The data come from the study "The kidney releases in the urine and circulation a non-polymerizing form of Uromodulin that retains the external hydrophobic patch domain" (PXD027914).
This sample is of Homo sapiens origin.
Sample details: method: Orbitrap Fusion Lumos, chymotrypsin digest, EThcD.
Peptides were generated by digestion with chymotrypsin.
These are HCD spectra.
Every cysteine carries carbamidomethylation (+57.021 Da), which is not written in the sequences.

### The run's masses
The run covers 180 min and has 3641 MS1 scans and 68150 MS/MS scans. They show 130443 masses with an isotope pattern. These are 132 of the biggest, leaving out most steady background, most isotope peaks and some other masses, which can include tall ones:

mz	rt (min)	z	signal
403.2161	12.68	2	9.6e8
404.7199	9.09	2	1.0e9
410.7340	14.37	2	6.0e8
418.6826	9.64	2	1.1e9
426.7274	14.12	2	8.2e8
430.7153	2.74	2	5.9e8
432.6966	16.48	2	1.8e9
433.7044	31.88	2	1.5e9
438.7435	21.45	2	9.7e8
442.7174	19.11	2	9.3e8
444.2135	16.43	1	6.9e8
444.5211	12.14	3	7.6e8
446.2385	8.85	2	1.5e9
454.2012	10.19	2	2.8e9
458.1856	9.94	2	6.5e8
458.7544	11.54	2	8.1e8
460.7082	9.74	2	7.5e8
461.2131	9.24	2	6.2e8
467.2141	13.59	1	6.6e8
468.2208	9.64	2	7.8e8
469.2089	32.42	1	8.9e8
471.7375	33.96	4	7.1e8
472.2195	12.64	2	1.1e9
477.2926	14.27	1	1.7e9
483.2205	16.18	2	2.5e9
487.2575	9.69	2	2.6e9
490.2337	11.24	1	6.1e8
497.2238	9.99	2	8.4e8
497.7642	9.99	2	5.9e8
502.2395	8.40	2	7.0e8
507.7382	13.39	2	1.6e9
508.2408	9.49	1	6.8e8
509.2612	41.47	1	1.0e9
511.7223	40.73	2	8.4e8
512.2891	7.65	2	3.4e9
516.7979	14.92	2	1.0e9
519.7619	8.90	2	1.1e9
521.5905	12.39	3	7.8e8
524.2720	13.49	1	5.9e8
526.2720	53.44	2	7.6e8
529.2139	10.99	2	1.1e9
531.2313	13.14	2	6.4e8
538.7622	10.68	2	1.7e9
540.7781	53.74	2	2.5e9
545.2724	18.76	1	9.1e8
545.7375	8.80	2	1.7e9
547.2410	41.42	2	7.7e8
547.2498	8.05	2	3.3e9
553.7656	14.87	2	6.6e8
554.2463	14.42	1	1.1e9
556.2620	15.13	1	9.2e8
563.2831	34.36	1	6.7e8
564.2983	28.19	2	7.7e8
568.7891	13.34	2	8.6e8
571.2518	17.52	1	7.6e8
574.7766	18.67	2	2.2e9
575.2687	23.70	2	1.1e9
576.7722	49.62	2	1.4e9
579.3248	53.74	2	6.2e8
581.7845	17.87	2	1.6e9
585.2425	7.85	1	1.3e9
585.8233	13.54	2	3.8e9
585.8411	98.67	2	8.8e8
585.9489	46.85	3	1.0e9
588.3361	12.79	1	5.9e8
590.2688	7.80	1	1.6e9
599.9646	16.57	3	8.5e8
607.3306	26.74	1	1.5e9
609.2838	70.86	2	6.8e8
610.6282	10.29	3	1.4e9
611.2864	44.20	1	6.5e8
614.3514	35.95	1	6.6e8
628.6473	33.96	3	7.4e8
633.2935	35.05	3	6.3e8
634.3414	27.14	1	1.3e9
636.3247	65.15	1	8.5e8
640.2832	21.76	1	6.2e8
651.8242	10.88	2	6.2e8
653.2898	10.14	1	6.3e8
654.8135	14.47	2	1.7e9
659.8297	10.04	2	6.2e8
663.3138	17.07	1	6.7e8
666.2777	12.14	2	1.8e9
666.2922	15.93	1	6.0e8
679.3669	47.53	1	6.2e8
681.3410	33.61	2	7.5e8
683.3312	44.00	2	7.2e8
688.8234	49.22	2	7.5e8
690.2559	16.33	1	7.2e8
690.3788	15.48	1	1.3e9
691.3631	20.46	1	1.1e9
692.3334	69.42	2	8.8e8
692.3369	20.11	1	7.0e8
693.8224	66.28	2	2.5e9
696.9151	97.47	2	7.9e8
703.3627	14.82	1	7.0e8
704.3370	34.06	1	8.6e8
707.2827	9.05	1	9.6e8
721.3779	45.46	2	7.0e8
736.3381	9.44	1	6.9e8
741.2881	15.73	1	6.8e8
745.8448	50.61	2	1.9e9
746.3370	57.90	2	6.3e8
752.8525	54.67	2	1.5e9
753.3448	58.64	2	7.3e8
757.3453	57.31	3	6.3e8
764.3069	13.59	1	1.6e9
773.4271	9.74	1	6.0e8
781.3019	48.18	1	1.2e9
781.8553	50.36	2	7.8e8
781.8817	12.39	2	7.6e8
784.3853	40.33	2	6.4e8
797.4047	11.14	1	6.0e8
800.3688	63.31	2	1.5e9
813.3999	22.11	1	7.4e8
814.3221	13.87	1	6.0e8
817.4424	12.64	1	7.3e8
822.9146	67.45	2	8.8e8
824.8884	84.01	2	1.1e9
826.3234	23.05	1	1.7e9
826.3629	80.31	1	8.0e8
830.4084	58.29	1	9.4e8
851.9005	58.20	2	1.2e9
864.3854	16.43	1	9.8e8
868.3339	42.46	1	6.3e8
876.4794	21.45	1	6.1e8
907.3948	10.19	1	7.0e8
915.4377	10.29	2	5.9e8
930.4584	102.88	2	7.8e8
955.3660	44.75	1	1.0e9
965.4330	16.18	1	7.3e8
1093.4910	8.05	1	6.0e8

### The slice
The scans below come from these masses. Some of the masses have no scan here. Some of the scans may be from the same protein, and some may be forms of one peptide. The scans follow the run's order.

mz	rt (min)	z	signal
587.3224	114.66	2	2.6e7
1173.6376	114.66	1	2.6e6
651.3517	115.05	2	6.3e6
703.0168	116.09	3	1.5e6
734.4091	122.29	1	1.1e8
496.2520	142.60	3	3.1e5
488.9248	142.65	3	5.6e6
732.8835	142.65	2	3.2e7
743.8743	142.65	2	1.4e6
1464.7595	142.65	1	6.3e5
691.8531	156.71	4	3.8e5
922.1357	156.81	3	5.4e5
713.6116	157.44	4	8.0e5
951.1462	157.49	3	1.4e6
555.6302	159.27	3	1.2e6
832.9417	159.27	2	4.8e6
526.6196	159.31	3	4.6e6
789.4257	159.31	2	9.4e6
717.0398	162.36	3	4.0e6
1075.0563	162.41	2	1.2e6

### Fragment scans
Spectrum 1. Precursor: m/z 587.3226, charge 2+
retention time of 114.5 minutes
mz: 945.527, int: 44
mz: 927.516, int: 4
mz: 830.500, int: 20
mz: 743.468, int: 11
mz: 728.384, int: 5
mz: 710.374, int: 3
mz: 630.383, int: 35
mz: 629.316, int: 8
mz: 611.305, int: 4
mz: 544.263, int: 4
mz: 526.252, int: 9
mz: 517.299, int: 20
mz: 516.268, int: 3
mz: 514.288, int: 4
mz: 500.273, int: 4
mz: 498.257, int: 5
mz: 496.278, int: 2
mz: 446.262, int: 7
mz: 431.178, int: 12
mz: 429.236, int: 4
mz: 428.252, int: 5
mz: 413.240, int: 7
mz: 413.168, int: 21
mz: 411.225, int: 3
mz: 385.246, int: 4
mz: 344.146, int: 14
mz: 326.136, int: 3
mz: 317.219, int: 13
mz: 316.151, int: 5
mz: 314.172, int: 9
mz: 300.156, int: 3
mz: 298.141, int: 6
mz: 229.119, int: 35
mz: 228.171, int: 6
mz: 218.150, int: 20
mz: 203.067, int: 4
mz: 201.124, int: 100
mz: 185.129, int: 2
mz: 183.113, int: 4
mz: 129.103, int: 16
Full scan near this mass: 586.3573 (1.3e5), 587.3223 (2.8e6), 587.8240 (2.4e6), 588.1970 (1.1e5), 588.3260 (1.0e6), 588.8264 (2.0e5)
Best candidate: DLDSIIAEVKA
Estimated confidence: almost certain, 99%
Other candidates: none
From: Keratin, type II cytoskeletal 1 (KRT1, P04264) (or a close relative), a common contaminant
Fragment ions: 185.129 (IA internal), 201.124 (a2), 203.067 (DS internal), 218.150 (y2), 228.171 (VK internal), 229.119 (b2), 300.156 (AEV internal), 314.172 (IAE internal), 316.151 (a3), 317.219 (y3), 326.136 (b3-H2O), 344.146 (b3), 385.246 (SIIA internal), 413.168 (b4-H2O), 413.240 (IAEV internal), 428.252 (y4-H2O), 429.236 (y4-NH3), 431.178 (b4), 446.262 (y4), 500.273 (y5-NH3), 516.268 (a5), 517.299 (y5), 526.252 (b5-H2O), 544.263 (b5), 630.383 (y6), 710.374 (b7-H2O), 728.384 (b7), 743.468 (y7), 830.500 (y8), 927.516 (y9-H2O), 945.527 (y9)

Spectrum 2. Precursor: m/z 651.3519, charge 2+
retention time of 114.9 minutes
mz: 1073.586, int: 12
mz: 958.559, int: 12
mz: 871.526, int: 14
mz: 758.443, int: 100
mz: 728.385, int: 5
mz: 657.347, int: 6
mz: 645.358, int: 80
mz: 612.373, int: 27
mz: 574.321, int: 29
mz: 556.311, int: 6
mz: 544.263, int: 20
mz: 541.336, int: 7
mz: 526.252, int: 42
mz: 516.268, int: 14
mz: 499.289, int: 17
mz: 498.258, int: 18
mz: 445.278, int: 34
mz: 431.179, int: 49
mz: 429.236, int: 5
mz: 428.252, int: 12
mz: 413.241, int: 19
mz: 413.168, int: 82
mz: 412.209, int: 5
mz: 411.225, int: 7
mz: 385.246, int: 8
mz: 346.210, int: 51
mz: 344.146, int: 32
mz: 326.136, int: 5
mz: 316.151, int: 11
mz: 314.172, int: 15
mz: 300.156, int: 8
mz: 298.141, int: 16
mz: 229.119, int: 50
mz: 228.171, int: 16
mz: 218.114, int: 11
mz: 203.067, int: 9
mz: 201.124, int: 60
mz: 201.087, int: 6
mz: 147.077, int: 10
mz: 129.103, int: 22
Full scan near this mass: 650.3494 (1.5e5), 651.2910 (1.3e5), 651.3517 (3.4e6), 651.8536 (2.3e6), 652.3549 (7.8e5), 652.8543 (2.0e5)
Relative to scan 1, the neutral mass is about 128.06 Da heavier. Shared peaks include scan 1's b2, b3, b4, b5 and b7. Shifted by that mass: scan 1's y2 to 346.210 (y3 here), y3 to 445.278 (y4 here), y4 to 574.321 (y5 here), y5 to 645.358 (y6 here), y6 to 758.443 (y7 here).
Best candidate: DLDSIIAEVKAQ
Estimated confidence: almost certain, 99%
Other candidates: none
From: Keratin, type II cytoskeletal 1 (KRT1, P04264) (or a close relative), a common contaminant
Fragment ions: 147.077 (y1), 201.087 (y2-NH3), 201.124 (a2), 203.067 (DS internal), 218.114 (y2), 228.171 (VK internal), 229.119 (b2), 300.156 (AEV internal), 314.172 (IAE internal), 316.151 (a3), 326.136 (b3-H2O), 344.146 (b3), 346.210 (y3), 385.246 (SIIA internal), 413.168 (b4-H2O), 413.241 (IAEV internal), 428.252 (y4-NH3), 429.236 (LDSI internal), 431.179 (b4), 445.278 (y4), 516.268 (a5), 526.252 (b5-H2O), 544.263 (b5), 556.311 (y5-H2O), 574.321 (y5), 645.358 (y6), 657.347 (b6), 728.385 (b7), 758.443 (y7), 871.526 (y8), 958.559 (y9), 1073.586 (y10)

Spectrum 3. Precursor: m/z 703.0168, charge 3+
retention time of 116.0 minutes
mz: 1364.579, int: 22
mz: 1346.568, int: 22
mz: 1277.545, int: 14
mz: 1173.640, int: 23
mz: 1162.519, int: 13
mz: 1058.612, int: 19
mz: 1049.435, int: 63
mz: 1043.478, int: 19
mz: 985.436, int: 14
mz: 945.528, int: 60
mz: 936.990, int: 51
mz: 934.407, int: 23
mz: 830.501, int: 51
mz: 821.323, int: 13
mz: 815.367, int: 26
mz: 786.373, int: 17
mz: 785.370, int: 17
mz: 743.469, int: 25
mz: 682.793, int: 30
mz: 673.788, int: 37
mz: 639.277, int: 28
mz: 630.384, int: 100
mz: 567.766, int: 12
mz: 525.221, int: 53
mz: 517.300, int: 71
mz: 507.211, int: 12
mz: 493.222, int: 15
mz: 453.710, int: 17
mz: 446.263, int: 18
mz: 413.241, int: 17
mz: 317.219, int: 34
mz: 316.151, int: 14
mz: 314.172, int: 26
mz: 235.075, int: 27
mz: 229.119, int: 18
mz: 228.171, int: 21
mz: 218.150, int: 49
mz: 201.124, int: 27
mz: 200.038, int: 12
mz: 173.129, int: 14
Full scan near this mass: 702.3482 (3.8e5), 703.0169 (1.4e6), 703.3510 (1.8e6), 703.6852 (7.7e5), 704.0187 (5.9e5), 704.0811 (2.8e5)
Against scan 1, this peptide measures about 933.40 Da heavier. Recurring here: that scan's y2, y3, y4, y5, y6, y7, y8 and y9. Moved by the same mass: that scan's b2 to 1162.519 (b10 here), b3 to 1277.545 (b11 here), b4 to 1364.579 (b12 here).
Best candidate: SM[Oxidation]DNSRNLDLDSIIAEVKA
Estimated confidence: highly likely, 85%
Other candidates: SM[Oxidation]DNNRSLDLDSIIAEVKA [less likely, 5%]
Fragment ions, taking the likeliest candidate: 201.124 (y2-NH3), 218.150 (y2), 228.171 (VK internal), 229.119 (LD internal), 235.075 (b2), 314.172 (IAE internal), 316.151 (LDS internal), 317.219 (y3), 413.241 (IAEV internal), 446.263 (y4), 517.300 (y5), 525.221 (b9²⁺), 630.384 (y6), 639.277 (b11²⁺), 673.788 (b12-H2O²⁺), 682.793 (b12²⁺), 743.469 (y7), 821.323 (b7), 830.501 (y8), 934.407 (b8), 936.990 (y17²⁺), 945.528 (y9), 985.436 (b9-CH4SO), 1049.435 (b9), 1058.612 (y10), 1162.519 (b10), 1173.640 (y11), 1277.545 (b11), 1346.568 (b12-H2O), 1364.579 (b12)

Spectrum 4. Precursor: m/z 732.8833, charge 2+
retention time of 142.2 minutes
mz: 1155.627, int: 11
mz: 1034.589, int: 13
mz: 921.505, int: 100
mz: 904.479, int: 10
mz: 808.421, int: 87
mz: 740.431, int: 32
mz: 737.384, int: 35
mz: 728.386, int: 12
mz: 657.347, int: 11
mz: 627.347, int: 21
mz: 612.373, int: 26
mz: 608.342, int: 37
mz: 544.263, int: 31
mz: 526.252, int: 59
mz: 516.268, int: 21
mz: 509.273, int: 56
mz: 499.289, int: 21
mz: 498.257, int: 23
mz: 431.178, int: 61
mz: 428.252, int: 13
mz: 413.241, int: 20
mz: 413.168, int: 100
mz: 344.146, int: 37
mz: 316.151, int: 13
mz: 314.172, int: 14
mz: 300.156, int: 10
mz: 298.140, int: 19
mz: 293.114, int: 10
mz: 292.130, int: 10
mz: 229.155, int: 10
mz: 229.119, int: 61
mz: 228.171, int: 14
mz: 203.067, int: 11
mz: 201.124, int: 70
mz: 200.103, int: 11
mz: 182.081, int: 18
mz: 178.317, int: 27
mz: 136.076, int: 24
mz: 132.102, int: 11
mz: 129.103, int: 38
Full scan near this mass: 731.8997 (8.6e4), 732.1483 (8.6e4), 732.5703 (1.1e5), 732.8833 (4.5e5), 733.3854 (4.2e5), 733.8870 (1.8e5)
Compared with scan 2, this peptide measures about 163.06 Da heavier. Recurring here: scan 2's b2, b3, b4, b5, b6 and b7. Moved by the same mass: that scan's y3 to 509.273 (y4 here), y4 to 608.342 (y5 here), y5 to 737.384 (y6 here), y6 to 808.421 (y7 here), y7 to 921.505 (y8 here).
Best candidate: DLDSIIAEVKAQY
Estimated confidence: almost certain, 99%
Other candidates: none
From: Keratin, type II cytoskeletal 1 (KRT1, P04264) (or a close relative), a common contaminant
Fragment ions: 136.076 (imm Y), 182.081 (y1), 200.103 (AQ internal), 201.124 (a2), 203.067 (DS internal), 228.171 (VK internal), 229.119 (b2), 292.130 (y2-H2O), 293.114 (y2-NH3), 300.156 (AEV internal), 314.172 (IAE internal), 316.151 (a3), 344.146 (b3), 413.168 (b4-H2O), 413.241 (IAEV internal), 428.252 (AEVK internal), 431.178 (b4), 509.273 (y4), 516.268 (a5), 526.252 (b5-H2O), 544.263 (b5), 608.342 (y5), 657.347 (b6), 728.386 (b7), 737.384 (y6), 808.421 (y7), 904.479 (y8-NH3), 921.505 (y8), 1034.589 (y9), 1155.627 (b11)

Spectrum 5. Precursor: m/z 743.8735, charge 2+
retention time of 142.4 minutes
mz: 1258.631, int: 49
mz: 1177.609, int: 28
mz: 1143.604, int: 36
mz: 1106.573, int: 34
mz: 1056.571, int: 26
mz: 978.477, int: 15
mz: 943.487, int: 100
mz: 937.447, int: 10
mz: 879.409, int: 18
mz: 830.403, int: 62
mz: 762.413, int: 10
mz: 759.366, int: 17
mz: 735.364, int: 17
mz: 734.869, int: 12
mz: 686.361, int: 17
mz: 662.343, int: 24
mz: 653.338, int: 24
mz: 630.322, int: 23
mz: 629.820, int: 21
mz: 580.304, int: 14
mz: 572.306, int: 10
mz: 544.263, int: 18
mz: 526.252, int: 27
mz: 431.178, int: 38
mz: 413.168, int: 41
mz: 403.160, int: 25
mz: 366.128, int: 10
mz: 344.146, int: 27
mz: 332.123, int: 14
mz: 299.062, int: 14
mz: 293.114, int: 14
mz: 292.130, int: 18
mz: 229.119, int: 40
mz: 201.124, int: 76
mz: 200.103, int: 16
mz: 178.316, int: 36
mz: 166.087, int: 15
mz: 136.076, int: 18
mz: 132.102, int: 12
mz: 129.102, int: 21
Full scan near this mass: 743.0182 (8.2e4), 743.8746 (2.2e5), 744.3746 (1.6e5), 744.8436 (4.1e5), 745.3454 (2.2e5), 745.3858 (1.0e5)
Relative to scan 4, this peptide measures about 21.98 Da heavier. Recurring here: scan 4's b2, b3, b4 and b5. Shifted by that mass: scan 4's b11 to 1177.609, y6 to 759.366, y7 to 830.403, y8 to 943.487, y9 to 1056.571.
Best candidate: DLDSIIAEVKAQY and a sodium ion in place of a proton (+21.982 Da), position not fixed by the fragments
Estimated confidence: highly likely, 90%
Other candidates: none
From: Keratin, type II cytoskeletal 1 (KRT1, P04264) (or a close relative), a common contaminant
Fragment ions: 136.076 (imm Y), 200.103 (AQ internal), 201.124 (a2), 229.119 (b2), 292.130 (y2-H2O), 293.114 (y2-NH3), 344.146 (b3), 413.168 (b4-H2O), 431.178 (b4), 526.252 (b5-H2O), 544.263 (b5), 572.306 (y10²⁺), 580.304 (b11-H2O²⁺), 629.820 (y11²⁺), 630.322 (y11²⁺+i), 653.338 (b12²⁺), 686.361 (y12²⁺), 734.869 (precursor-H2O²⁺), 735.364 (precursor-NH3²⁺), 759.366 (y6), 830.403 (y7), 879.409 (b8), 943.487 (y8), 978.477 (b9), 1056.571 (y9), 1106.573 (b10), 1143.604 (y10), 1177.609 (b11), 1258.631 (y11)

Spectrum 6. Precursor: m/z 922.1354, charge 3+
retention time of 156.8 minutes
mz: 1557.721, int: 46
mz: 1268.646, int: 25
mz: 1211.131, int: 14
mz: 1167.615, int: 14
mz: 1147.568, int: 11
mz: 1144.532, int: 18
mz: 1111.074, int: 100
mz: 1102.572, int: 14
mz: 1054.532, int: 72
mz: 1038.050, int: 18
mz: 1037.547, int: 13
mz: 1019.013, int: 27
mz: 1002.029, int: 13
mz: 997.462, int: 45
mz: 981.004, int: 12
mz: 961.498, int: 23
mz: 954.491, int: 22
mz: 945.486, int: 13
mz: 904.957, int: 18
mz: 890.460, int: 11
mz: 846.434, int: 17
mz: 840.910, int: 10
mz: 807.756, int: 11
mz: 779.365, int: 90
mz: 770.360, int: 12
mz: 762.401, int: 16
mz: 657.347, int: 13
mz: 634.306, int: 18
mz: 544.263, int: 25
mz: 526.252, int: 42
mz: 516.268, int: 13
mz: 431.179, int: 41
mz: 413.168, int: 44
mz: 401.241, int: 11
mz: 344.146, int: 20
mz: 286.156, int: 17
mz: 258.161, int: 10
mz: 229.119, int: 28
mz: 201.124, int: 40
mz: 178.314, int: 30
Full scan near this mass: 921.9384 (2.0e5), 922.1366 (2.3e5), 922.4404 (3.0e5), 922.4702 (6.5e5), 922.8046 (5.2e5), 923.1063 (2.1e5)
Against scan 4, this peptide measures about 1299.63 Da heavier. The peaks in common include scan 4's b2, b3, b4, b5 and b6.
Best candidate: DLDSIIAEVKAQYEDIAQKSKAEAE
Estimated confidence: almost certain, 99%
Other candidates: none
From: Keratin, type II cytoskeletal 1 (KRT1, P04264) (or a close relative), a common contaminant
Fragment ions: 201.124 (a2), 229.119 (b2), 344.146 (b3), 413.168 (b4-H2O), 431.179 (b4), 516.268 (a5), 526.252 (b5-H2O), 544.263 (b5), 634.306 (y6), 657.347 (b6), 762.401 (y7), 807.756 (y22³⁺), 840.910 (y15²⁺), 890.460 (y8), 904.957 (y16²⁺), 945.486 (y17-H2O²⁺), 954.491 (y17²⁺), 961.498 (y9), 1019.013 (y18²⁺), 1054.532 (y19²⁺), 1111.074 (y20²⁺), 1167.615 (y21²⁺), 1211.131 (y22²⁺), 1268.646 (y23²⁺)

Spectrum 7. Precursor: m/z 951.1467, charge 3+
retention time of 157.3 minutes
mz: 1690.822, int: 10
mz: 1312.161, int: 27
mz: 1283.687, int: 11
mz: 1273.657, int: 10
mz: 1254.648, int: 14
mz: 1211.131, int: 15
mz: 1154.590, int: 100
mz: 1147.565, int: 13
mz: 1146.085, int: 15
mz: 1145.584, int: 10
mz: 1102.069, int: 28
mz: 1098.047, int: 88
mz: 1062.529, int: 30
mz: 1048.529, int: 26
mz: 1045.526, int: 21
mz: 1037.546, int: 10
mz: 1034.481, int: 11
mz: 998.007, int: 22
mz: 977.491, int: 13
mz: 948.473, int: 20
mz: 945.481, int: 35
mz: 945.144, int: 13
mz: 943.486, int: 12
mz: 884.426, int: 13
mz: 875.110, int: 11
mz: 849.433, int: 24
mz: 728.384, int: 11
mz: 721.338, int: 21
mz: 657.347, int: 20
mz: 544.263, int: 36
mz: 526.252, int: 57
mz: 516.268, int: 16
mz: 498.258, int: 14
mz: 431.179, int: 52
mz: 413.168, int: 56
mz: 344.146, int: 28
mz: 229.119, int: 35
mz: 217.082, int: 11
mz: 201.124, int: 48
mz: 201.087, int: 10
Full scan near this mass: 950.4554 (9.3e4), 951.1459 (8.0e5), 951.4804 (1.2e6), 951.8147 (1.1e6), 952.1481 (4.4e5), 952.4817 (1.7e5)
Relative to scan 6, this peptide measures about 87.03 Da heavier. The peaks in common include scan 6's b2, b3, b4, b5 and b6. Shifted by that mass, divided by the ion's charge: scan 6's y6 to 721.338 (y7 here), y7 to 849.433 (y8 here), y8 to 977.491 (y9 here), y9 to 1048.529 (y10 here), y15²⁺ to 884.426 (y16²⁺ here).
Best candidate: DLDSIIAEVKAQYEDIAQKSKAEAES
Estimated confidence: almost certain, 99%
Other candidates: none
From: Keratin, type II cytoskeletal 1 (KRT1, P04264) (or a close relative), a common contaminant
Fragment ions: 201.087 (AE internal), 201.124 (a2), 217.082 (y2-H2O), 229.119 (b2), 344.146 (b3), 413.168 (b4-H2O), 431.179 (b4), 516.268 (a5), 526.252 (b5-H2O), 544.263 (b5), 657.347 (b6), 721.338 (y7), 728.384 (b7), 849.433 (y8), 875.110 (y24³⁺), 884.426 (y16²⁺), 945.144 (precursor-H2O³⁺), 945.481 (precursor-NH3³⁺), 948.473 (y17²⁺), 977.491 (y9), 998.007 (y18²⁺), 1048.529 (y10), 1062.529 (y19²⁺), 1098.047 (y20²⁺), 1145.584 (y21-H2O²⁺), 1146.085 (y21-NH3²⁺), 1154.590 (y21²⁺), 1211.131 (y22²⁺), 1254.648 (y23²⁺), 1273.657 (b23²⁺), 1283.687 (b12), 1312.161 (y24²⁺), 1690.822 (b15)

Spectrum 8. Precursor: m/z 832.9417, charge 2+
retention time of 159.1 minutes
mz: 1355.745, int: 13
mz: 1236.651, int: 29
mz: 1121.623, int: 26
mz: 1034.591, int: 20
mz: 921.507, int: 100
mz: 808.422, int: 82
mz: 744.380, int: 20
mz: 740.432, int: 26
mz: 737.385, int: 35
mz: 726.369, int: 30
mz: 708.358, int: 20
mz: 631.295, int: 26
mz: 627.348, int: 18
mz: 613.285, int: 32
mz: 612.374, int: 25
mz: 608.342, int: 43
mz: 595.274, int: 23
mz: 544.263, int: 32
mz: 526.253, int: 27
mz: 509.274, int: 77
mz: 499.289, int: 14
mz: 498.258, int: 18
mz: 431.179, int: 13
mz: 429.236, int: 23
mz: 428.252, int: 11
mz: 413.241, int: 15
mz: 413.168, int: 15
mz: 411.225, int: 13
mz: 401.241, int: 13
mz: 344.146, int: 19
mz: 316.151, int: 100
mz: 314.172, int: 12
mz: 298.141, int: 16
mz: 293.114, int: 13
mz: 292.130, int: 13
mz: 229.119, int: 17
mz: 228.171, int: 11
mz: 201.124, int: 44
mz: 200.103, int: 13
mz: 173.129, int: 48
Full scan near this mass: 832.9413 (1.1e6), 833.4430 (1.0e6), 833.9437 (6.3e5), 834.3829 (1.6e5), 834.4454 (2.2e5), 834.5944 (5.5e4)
Relative to scan 4, this peptide measures about 200.12 Da heavier. Shared peaks include that scan's y4, y5, y6, y7, y8 and y9. Moved by the same mass: scan 4's b2 to 429.236 (b4 here), b3 to 544.263 (b5 here), b4 to 631.295 (b6 here), b5 to 744.380 (b7 here), b11 to 1355.745 (b13 here).
Best candidate: SLDLDSIIAEVKAQY
Estimated confidence: almost certain, 99%
Other candidates: none
From: Keratin, type II cytoskeletal 1 (KRT1, P04264) (or a close relative), a common contaminant
Fragment ions: 173.129 (a2), 200.103 (AQ internal), 201.124 (b2), 228.171 (VK internal), 229.119 (LD internal), 292.130 (y2-H2O), 293.114 (y2-NH3), 298.141 (b3-H2O), 314.172 (IAE internal), 316.151 (b3), 344.146 (DLD internal), 401.241 (a4), 411.225 (b4-H2O), 413.241 (IAEV internal), 428.252 (AEVK internal), 429.236 (b4), 431.179 (DLDS internal), 509.274 (y4), 526.253 (b5-H2O), 544.263 (b5), 608.342 (y5), 613.285 (b6-H2O), 631.295 (b6), 726.369 (b7-H2O), 737.385 (y6), 744.380 (b7), 808.422 (y7), 921.507 (y8), 1034.591 (y9), 1121.623 (y10), 1236.651 (y11), 1355.745 (b13)

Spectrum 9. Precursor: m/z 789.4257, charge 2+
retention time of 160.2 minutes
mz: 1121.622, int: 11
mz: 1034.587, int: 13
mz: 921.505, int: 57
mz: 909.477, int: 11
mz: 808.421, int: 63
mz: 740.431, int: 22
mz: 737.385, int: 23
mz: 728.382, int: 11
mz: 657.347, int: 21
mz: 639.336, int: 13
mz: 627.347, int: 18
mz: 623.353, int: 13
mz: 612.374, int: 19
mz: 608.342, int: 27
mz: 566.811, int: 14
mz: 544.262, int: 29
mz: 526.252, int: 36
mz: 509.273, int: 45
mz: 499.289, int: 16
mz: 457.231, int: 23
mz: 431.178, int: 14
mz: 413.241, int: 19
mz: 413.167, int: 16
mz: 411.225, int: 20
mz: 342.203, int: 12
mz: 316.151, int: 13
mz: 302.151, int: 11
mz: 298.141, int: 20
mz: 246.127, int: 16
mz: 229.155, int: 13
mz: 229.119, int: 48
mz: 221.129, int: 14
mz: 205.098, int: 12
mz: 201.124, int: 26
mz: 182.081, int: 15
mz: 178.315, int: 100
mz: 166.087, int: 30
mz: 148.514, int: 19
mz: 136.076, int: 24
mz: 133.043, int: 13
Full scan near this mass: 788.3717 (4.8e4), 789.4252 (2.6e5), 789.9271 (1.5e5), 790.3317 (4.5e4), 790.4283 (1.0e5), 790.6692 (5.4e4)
Against scan 8, this peptide measures about 87.03 Da lighter. Recurring here: scan 8's y4, y5, y6, y7, y8, y9 and y10. Moved by the same mass: scan 8's b3 to 229.119 (b2 here), b4 to 342.203 (b3 here), b5 to 457.231 (b4 here), b6 to 544.262 (b5 here), b7 to 657.347 (b6 here).
Best candidate: LDLDSIIAEVKAQY
Estimated confidence: almost certain, 99%
Other candidates: none
From: Keratin, type II cytoskeletal 1 (KRT1, P04264) (or a close relative), a common contaminant
Fragment ions: 136.076 (imm Y), 182.081 (y1), 201.124 (a2), 229.119 (b2), 298.141 (LDS-H2O internal), 316.151 (LDS internal), 342.203 (b3), 413.241 (IAEV internal), 431.178 (DLDS internal), 457.231 (b4), 509.273 (y4), 526.252 (b5-H2O), 544.262 (b5), 608.342 (y5), 639.336 (b6-H2O), 657.347 (b6), 737.385 (y6), 808.421 (y7), 921.505 (y8), 1034.587 (y9), 1121.622 (y10)

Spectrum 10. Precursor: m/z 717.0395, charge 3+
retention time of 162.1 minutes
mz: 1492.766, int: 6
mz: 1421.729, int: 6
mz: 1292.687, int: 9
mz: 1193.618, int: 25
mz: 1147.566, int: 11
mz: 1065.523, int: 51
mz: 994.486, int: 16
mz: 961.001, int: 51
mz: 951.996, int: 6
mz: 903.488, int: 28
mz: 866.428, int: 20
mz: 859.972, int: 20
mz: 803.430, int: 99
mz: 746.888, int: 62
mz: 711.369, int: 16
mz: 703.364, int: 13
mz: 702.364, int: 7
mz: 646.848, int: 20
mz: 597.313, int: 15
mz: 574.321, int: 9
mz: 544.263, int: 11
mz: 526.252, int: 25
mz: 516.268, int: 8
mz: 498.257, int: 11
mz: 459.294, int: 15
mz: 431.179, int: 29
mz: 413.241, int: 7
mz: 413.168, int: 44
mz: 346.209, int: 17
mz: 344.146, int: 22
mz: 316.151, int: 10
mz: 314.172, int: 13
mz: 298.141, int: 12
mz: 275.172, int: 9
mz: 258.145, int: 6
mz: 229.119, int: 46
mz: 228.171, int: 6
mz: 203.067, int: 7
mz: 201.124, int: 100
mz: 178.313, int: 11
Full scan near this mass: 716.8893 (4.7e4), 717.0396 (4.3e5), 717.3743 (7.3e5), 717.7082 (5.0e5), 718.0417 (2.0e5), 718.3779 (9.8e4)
Compared with scan 6, the neutral mass is about 615.29 Da lighter. Recurring here: that scan's b2, b3, b4 and b5. Shifted by that mass, divided by the ion's charge: scan 6's y8 to 275.172 (y2 here), y9 to 346.209 (y3 here), y16²⁺ to 597.313 (y10²⁺ here), y17²⁺ to 646.848 (y11²⁺ here), y18²⁺ to 711.369 (y12²⁺ here).
Best candidate: DLDSIIAEVKAQYEDIAQK
Estimated confidence: almost certain, 99%
Other candidates: none
From: Keratin, type II cytoskeletal 1 (KRT1, P04264) (or a close relative), a common contaminant
Fragment ions: 201.124 (a2), 203.067 (DS internal), 228.171 (VK internal), 229.119 (b2), 258.145 (y2-NH3), 275.172 (y2), 314.172 (IAE internal), 316.151 (a3), 344.146 (b3), 346.209 (y3), 413.168 (b4-H2O), 413.241 (IAEV internal), 431.179 (b4), 459.294 (y4), 516.268 (a5), 526.252 (b5-H2O), 544.263 (b5), 574.321 (y5), 597.313 (y10²⁺), 646.848 (y11²⁺), 702.364 (y12-H2O²⁺), 703.364 (y6), 711.369 (y12²⁺), 746.888 (y13²⁺), 803.430 (y14²⁺), 859.972 (y15²⁺), 866.428 (y7), 903.488 (y16²⁺), 951.996 (y17-H2O²⁺), 961.001 (y17²⁺), 994.486 (y8), 1065.523 (y9), 1193.618 (y10), 1292.687 (y11), 1421.729 (y12), 1492.766 (y13)

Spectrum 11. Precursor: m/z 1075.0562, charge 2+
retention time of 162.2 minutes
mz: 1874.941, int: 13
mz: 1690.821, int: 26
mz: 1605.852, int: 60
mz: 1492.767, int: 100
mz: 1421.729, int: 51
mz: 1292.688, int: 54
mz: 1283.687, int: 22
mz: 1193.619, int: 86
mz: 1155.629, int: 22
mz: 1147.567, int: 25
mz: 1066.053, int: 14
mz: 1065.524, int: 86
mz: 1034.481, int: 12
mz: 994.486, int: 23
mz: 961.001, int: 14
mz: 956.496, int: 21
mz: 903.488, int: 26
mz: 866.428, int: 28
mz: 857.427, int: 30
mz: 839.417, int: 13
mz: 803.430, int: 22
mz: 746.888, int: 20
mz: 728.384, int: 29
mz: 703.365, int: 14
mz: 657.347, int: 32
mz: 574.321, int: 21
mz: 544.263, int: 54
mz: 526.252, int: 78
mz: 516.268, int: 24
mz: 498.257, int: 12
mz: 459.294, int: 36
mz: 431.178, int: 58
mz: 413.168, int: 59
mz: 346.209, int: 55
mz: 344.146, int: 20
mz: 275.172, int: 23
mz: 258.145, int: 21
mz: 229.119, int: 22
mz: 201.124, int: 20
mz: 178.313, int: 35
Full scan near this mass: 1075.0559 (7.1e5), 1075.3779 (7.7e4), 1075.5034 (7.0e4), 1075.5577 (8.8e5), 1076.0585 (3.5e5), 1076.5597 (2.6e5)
Same neutral mass as scan 10, in a different charge state and at about the same time. The peaks in common include that scan's y10, y11, y12, y13, y13²⁺, y14²⁺, y16²⁺ and y17²⁺.
Best candidate: DLDSIIAEVKAQYEDIAQK
Estimated confidence: almost certain, 99%
Other candidates: none
From: Keratin, type II cytoskeletal 1 (KRT1, P04264) (or a close relative), a common contaminant
Fragment ions: 201.124 (a2), 229.119 (b2), 258.145 (y2-NH3), 275.172 (y2), 344.146 (b3), 346.209 (y3), 413.168 (b4-H2O), 431.178 (b4), 459.294 (y4), 516.268 (a5), 526.252 (b5-H2O), 544.263 (b5), 574.321 (y5), 657.347 (b6), 703.365 (y6), 728.384 (b7), 746.888 (y13²⁺), 803.430 (y14²⁺), 839.417 (b8-H2O), 857.427 (b8), 866.428 (y7), 903.488 (y16²⁺), 956.496 (b9), 961.001 (y17²⁺), 994.486 (y8), 1065.524 (y9), 1066.053 (precursor-H2O²⁺), 1155.629 (b11), 1193.619 (y10), 1283.687 (b12), 1292.688 (y11), 1421.729 (y12), 1492.767 (y13), 1605.852 (y14), 1690.821 (b15), 1874.941 (b17)

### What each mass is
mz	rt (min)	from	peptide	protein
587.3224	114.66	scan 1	DLDSIIAEVKA	KRT1 (or a close relative), a contaminant
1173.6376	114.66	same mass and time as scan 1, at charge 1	DLDSIIAEVKA	KRT1 (or a close relative), a contaminant
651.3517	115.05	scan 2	DLDSIIAEVKAQ	KRT1 (or a close relative), a contaminant
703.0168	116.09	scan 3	SM[Oxidation]DNSRNLDLDSIIAEVKA	-
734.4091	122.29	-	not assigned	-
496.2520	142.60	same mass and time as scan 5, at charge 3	DLDSIIAEVKAQY + a sodium ion in place of a proton (+21.982 Da) (site open)	KRT1 (or a close relative), a contaminant
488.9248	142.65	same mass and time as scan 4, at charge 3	DLDSIIAEVKAQY	KRT1 (or a close relative), a contaminant
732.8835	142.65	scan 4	DLDSIIAEVKAQY	KRT1 (or a close relative), a contaminant
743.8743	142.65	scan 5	DLDSIIAEVKAQY, carrying a sodium ion in place of a proton (+21.982 Da) at an undetermined site	KRT1 (or a close relative), a contaminant
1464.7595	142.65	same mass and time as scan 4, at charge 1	DLDSIIAEVKAQY	KRT1 (or a close relative), a contaminant
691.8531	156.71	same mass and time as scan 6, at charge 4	DLDSIIAEVKAQYEDIAQKSKAEAE	KRT1 (or a close relative), a contaminant
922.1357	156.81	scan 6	DLDSIIAEVKAQYEDIAQKSKAEAE	KRT1 (or a close relative), a contaminant
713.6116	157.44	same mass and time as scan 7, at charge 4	DLDSIIAEVKAQYEDIAQKSKAEAES	KRT1 (or a close relative), a contaminant
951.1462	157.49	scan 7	DLDSIIAEVKAQYEDIAQKSKAEAES	KRT1 (or a close relative), a contaminant
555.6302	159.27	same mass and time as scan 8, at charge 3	SLDLDSIIAEVKAQY	KRT1 (or a close relative), a contaminant
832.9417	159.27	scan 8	SLDLDSIIAEVKAQY	KRT1 (or a close relative), a contaminant
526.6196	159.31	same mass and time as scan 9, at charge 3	LDLDSIIAEVKAQY	KRT1 (or a close relative), a contaminant
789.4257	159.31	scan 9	LDLDSIIAEVKAQY	KRT1 (or a close relative), a contaminant
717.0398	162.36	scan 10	DLDSIIAEVKAQYEDIAQK	KRT1 (or a close relative), a contaminant
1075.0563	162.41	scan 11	DLDSIIAEVKAQYEDIAQK	KRT1 (or a close relative), a contaminant

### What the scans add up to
- Scans 1, 2, 4, 5, 6, 7, 8, 9, 10 and 11: 8 peptides of Keratin, type II cytoskeletal 1 (KRT1, P04264), a common contaminant. These scans cover residues 344-371 of its 644 residues. 4 of the peptides could also come from a close relative.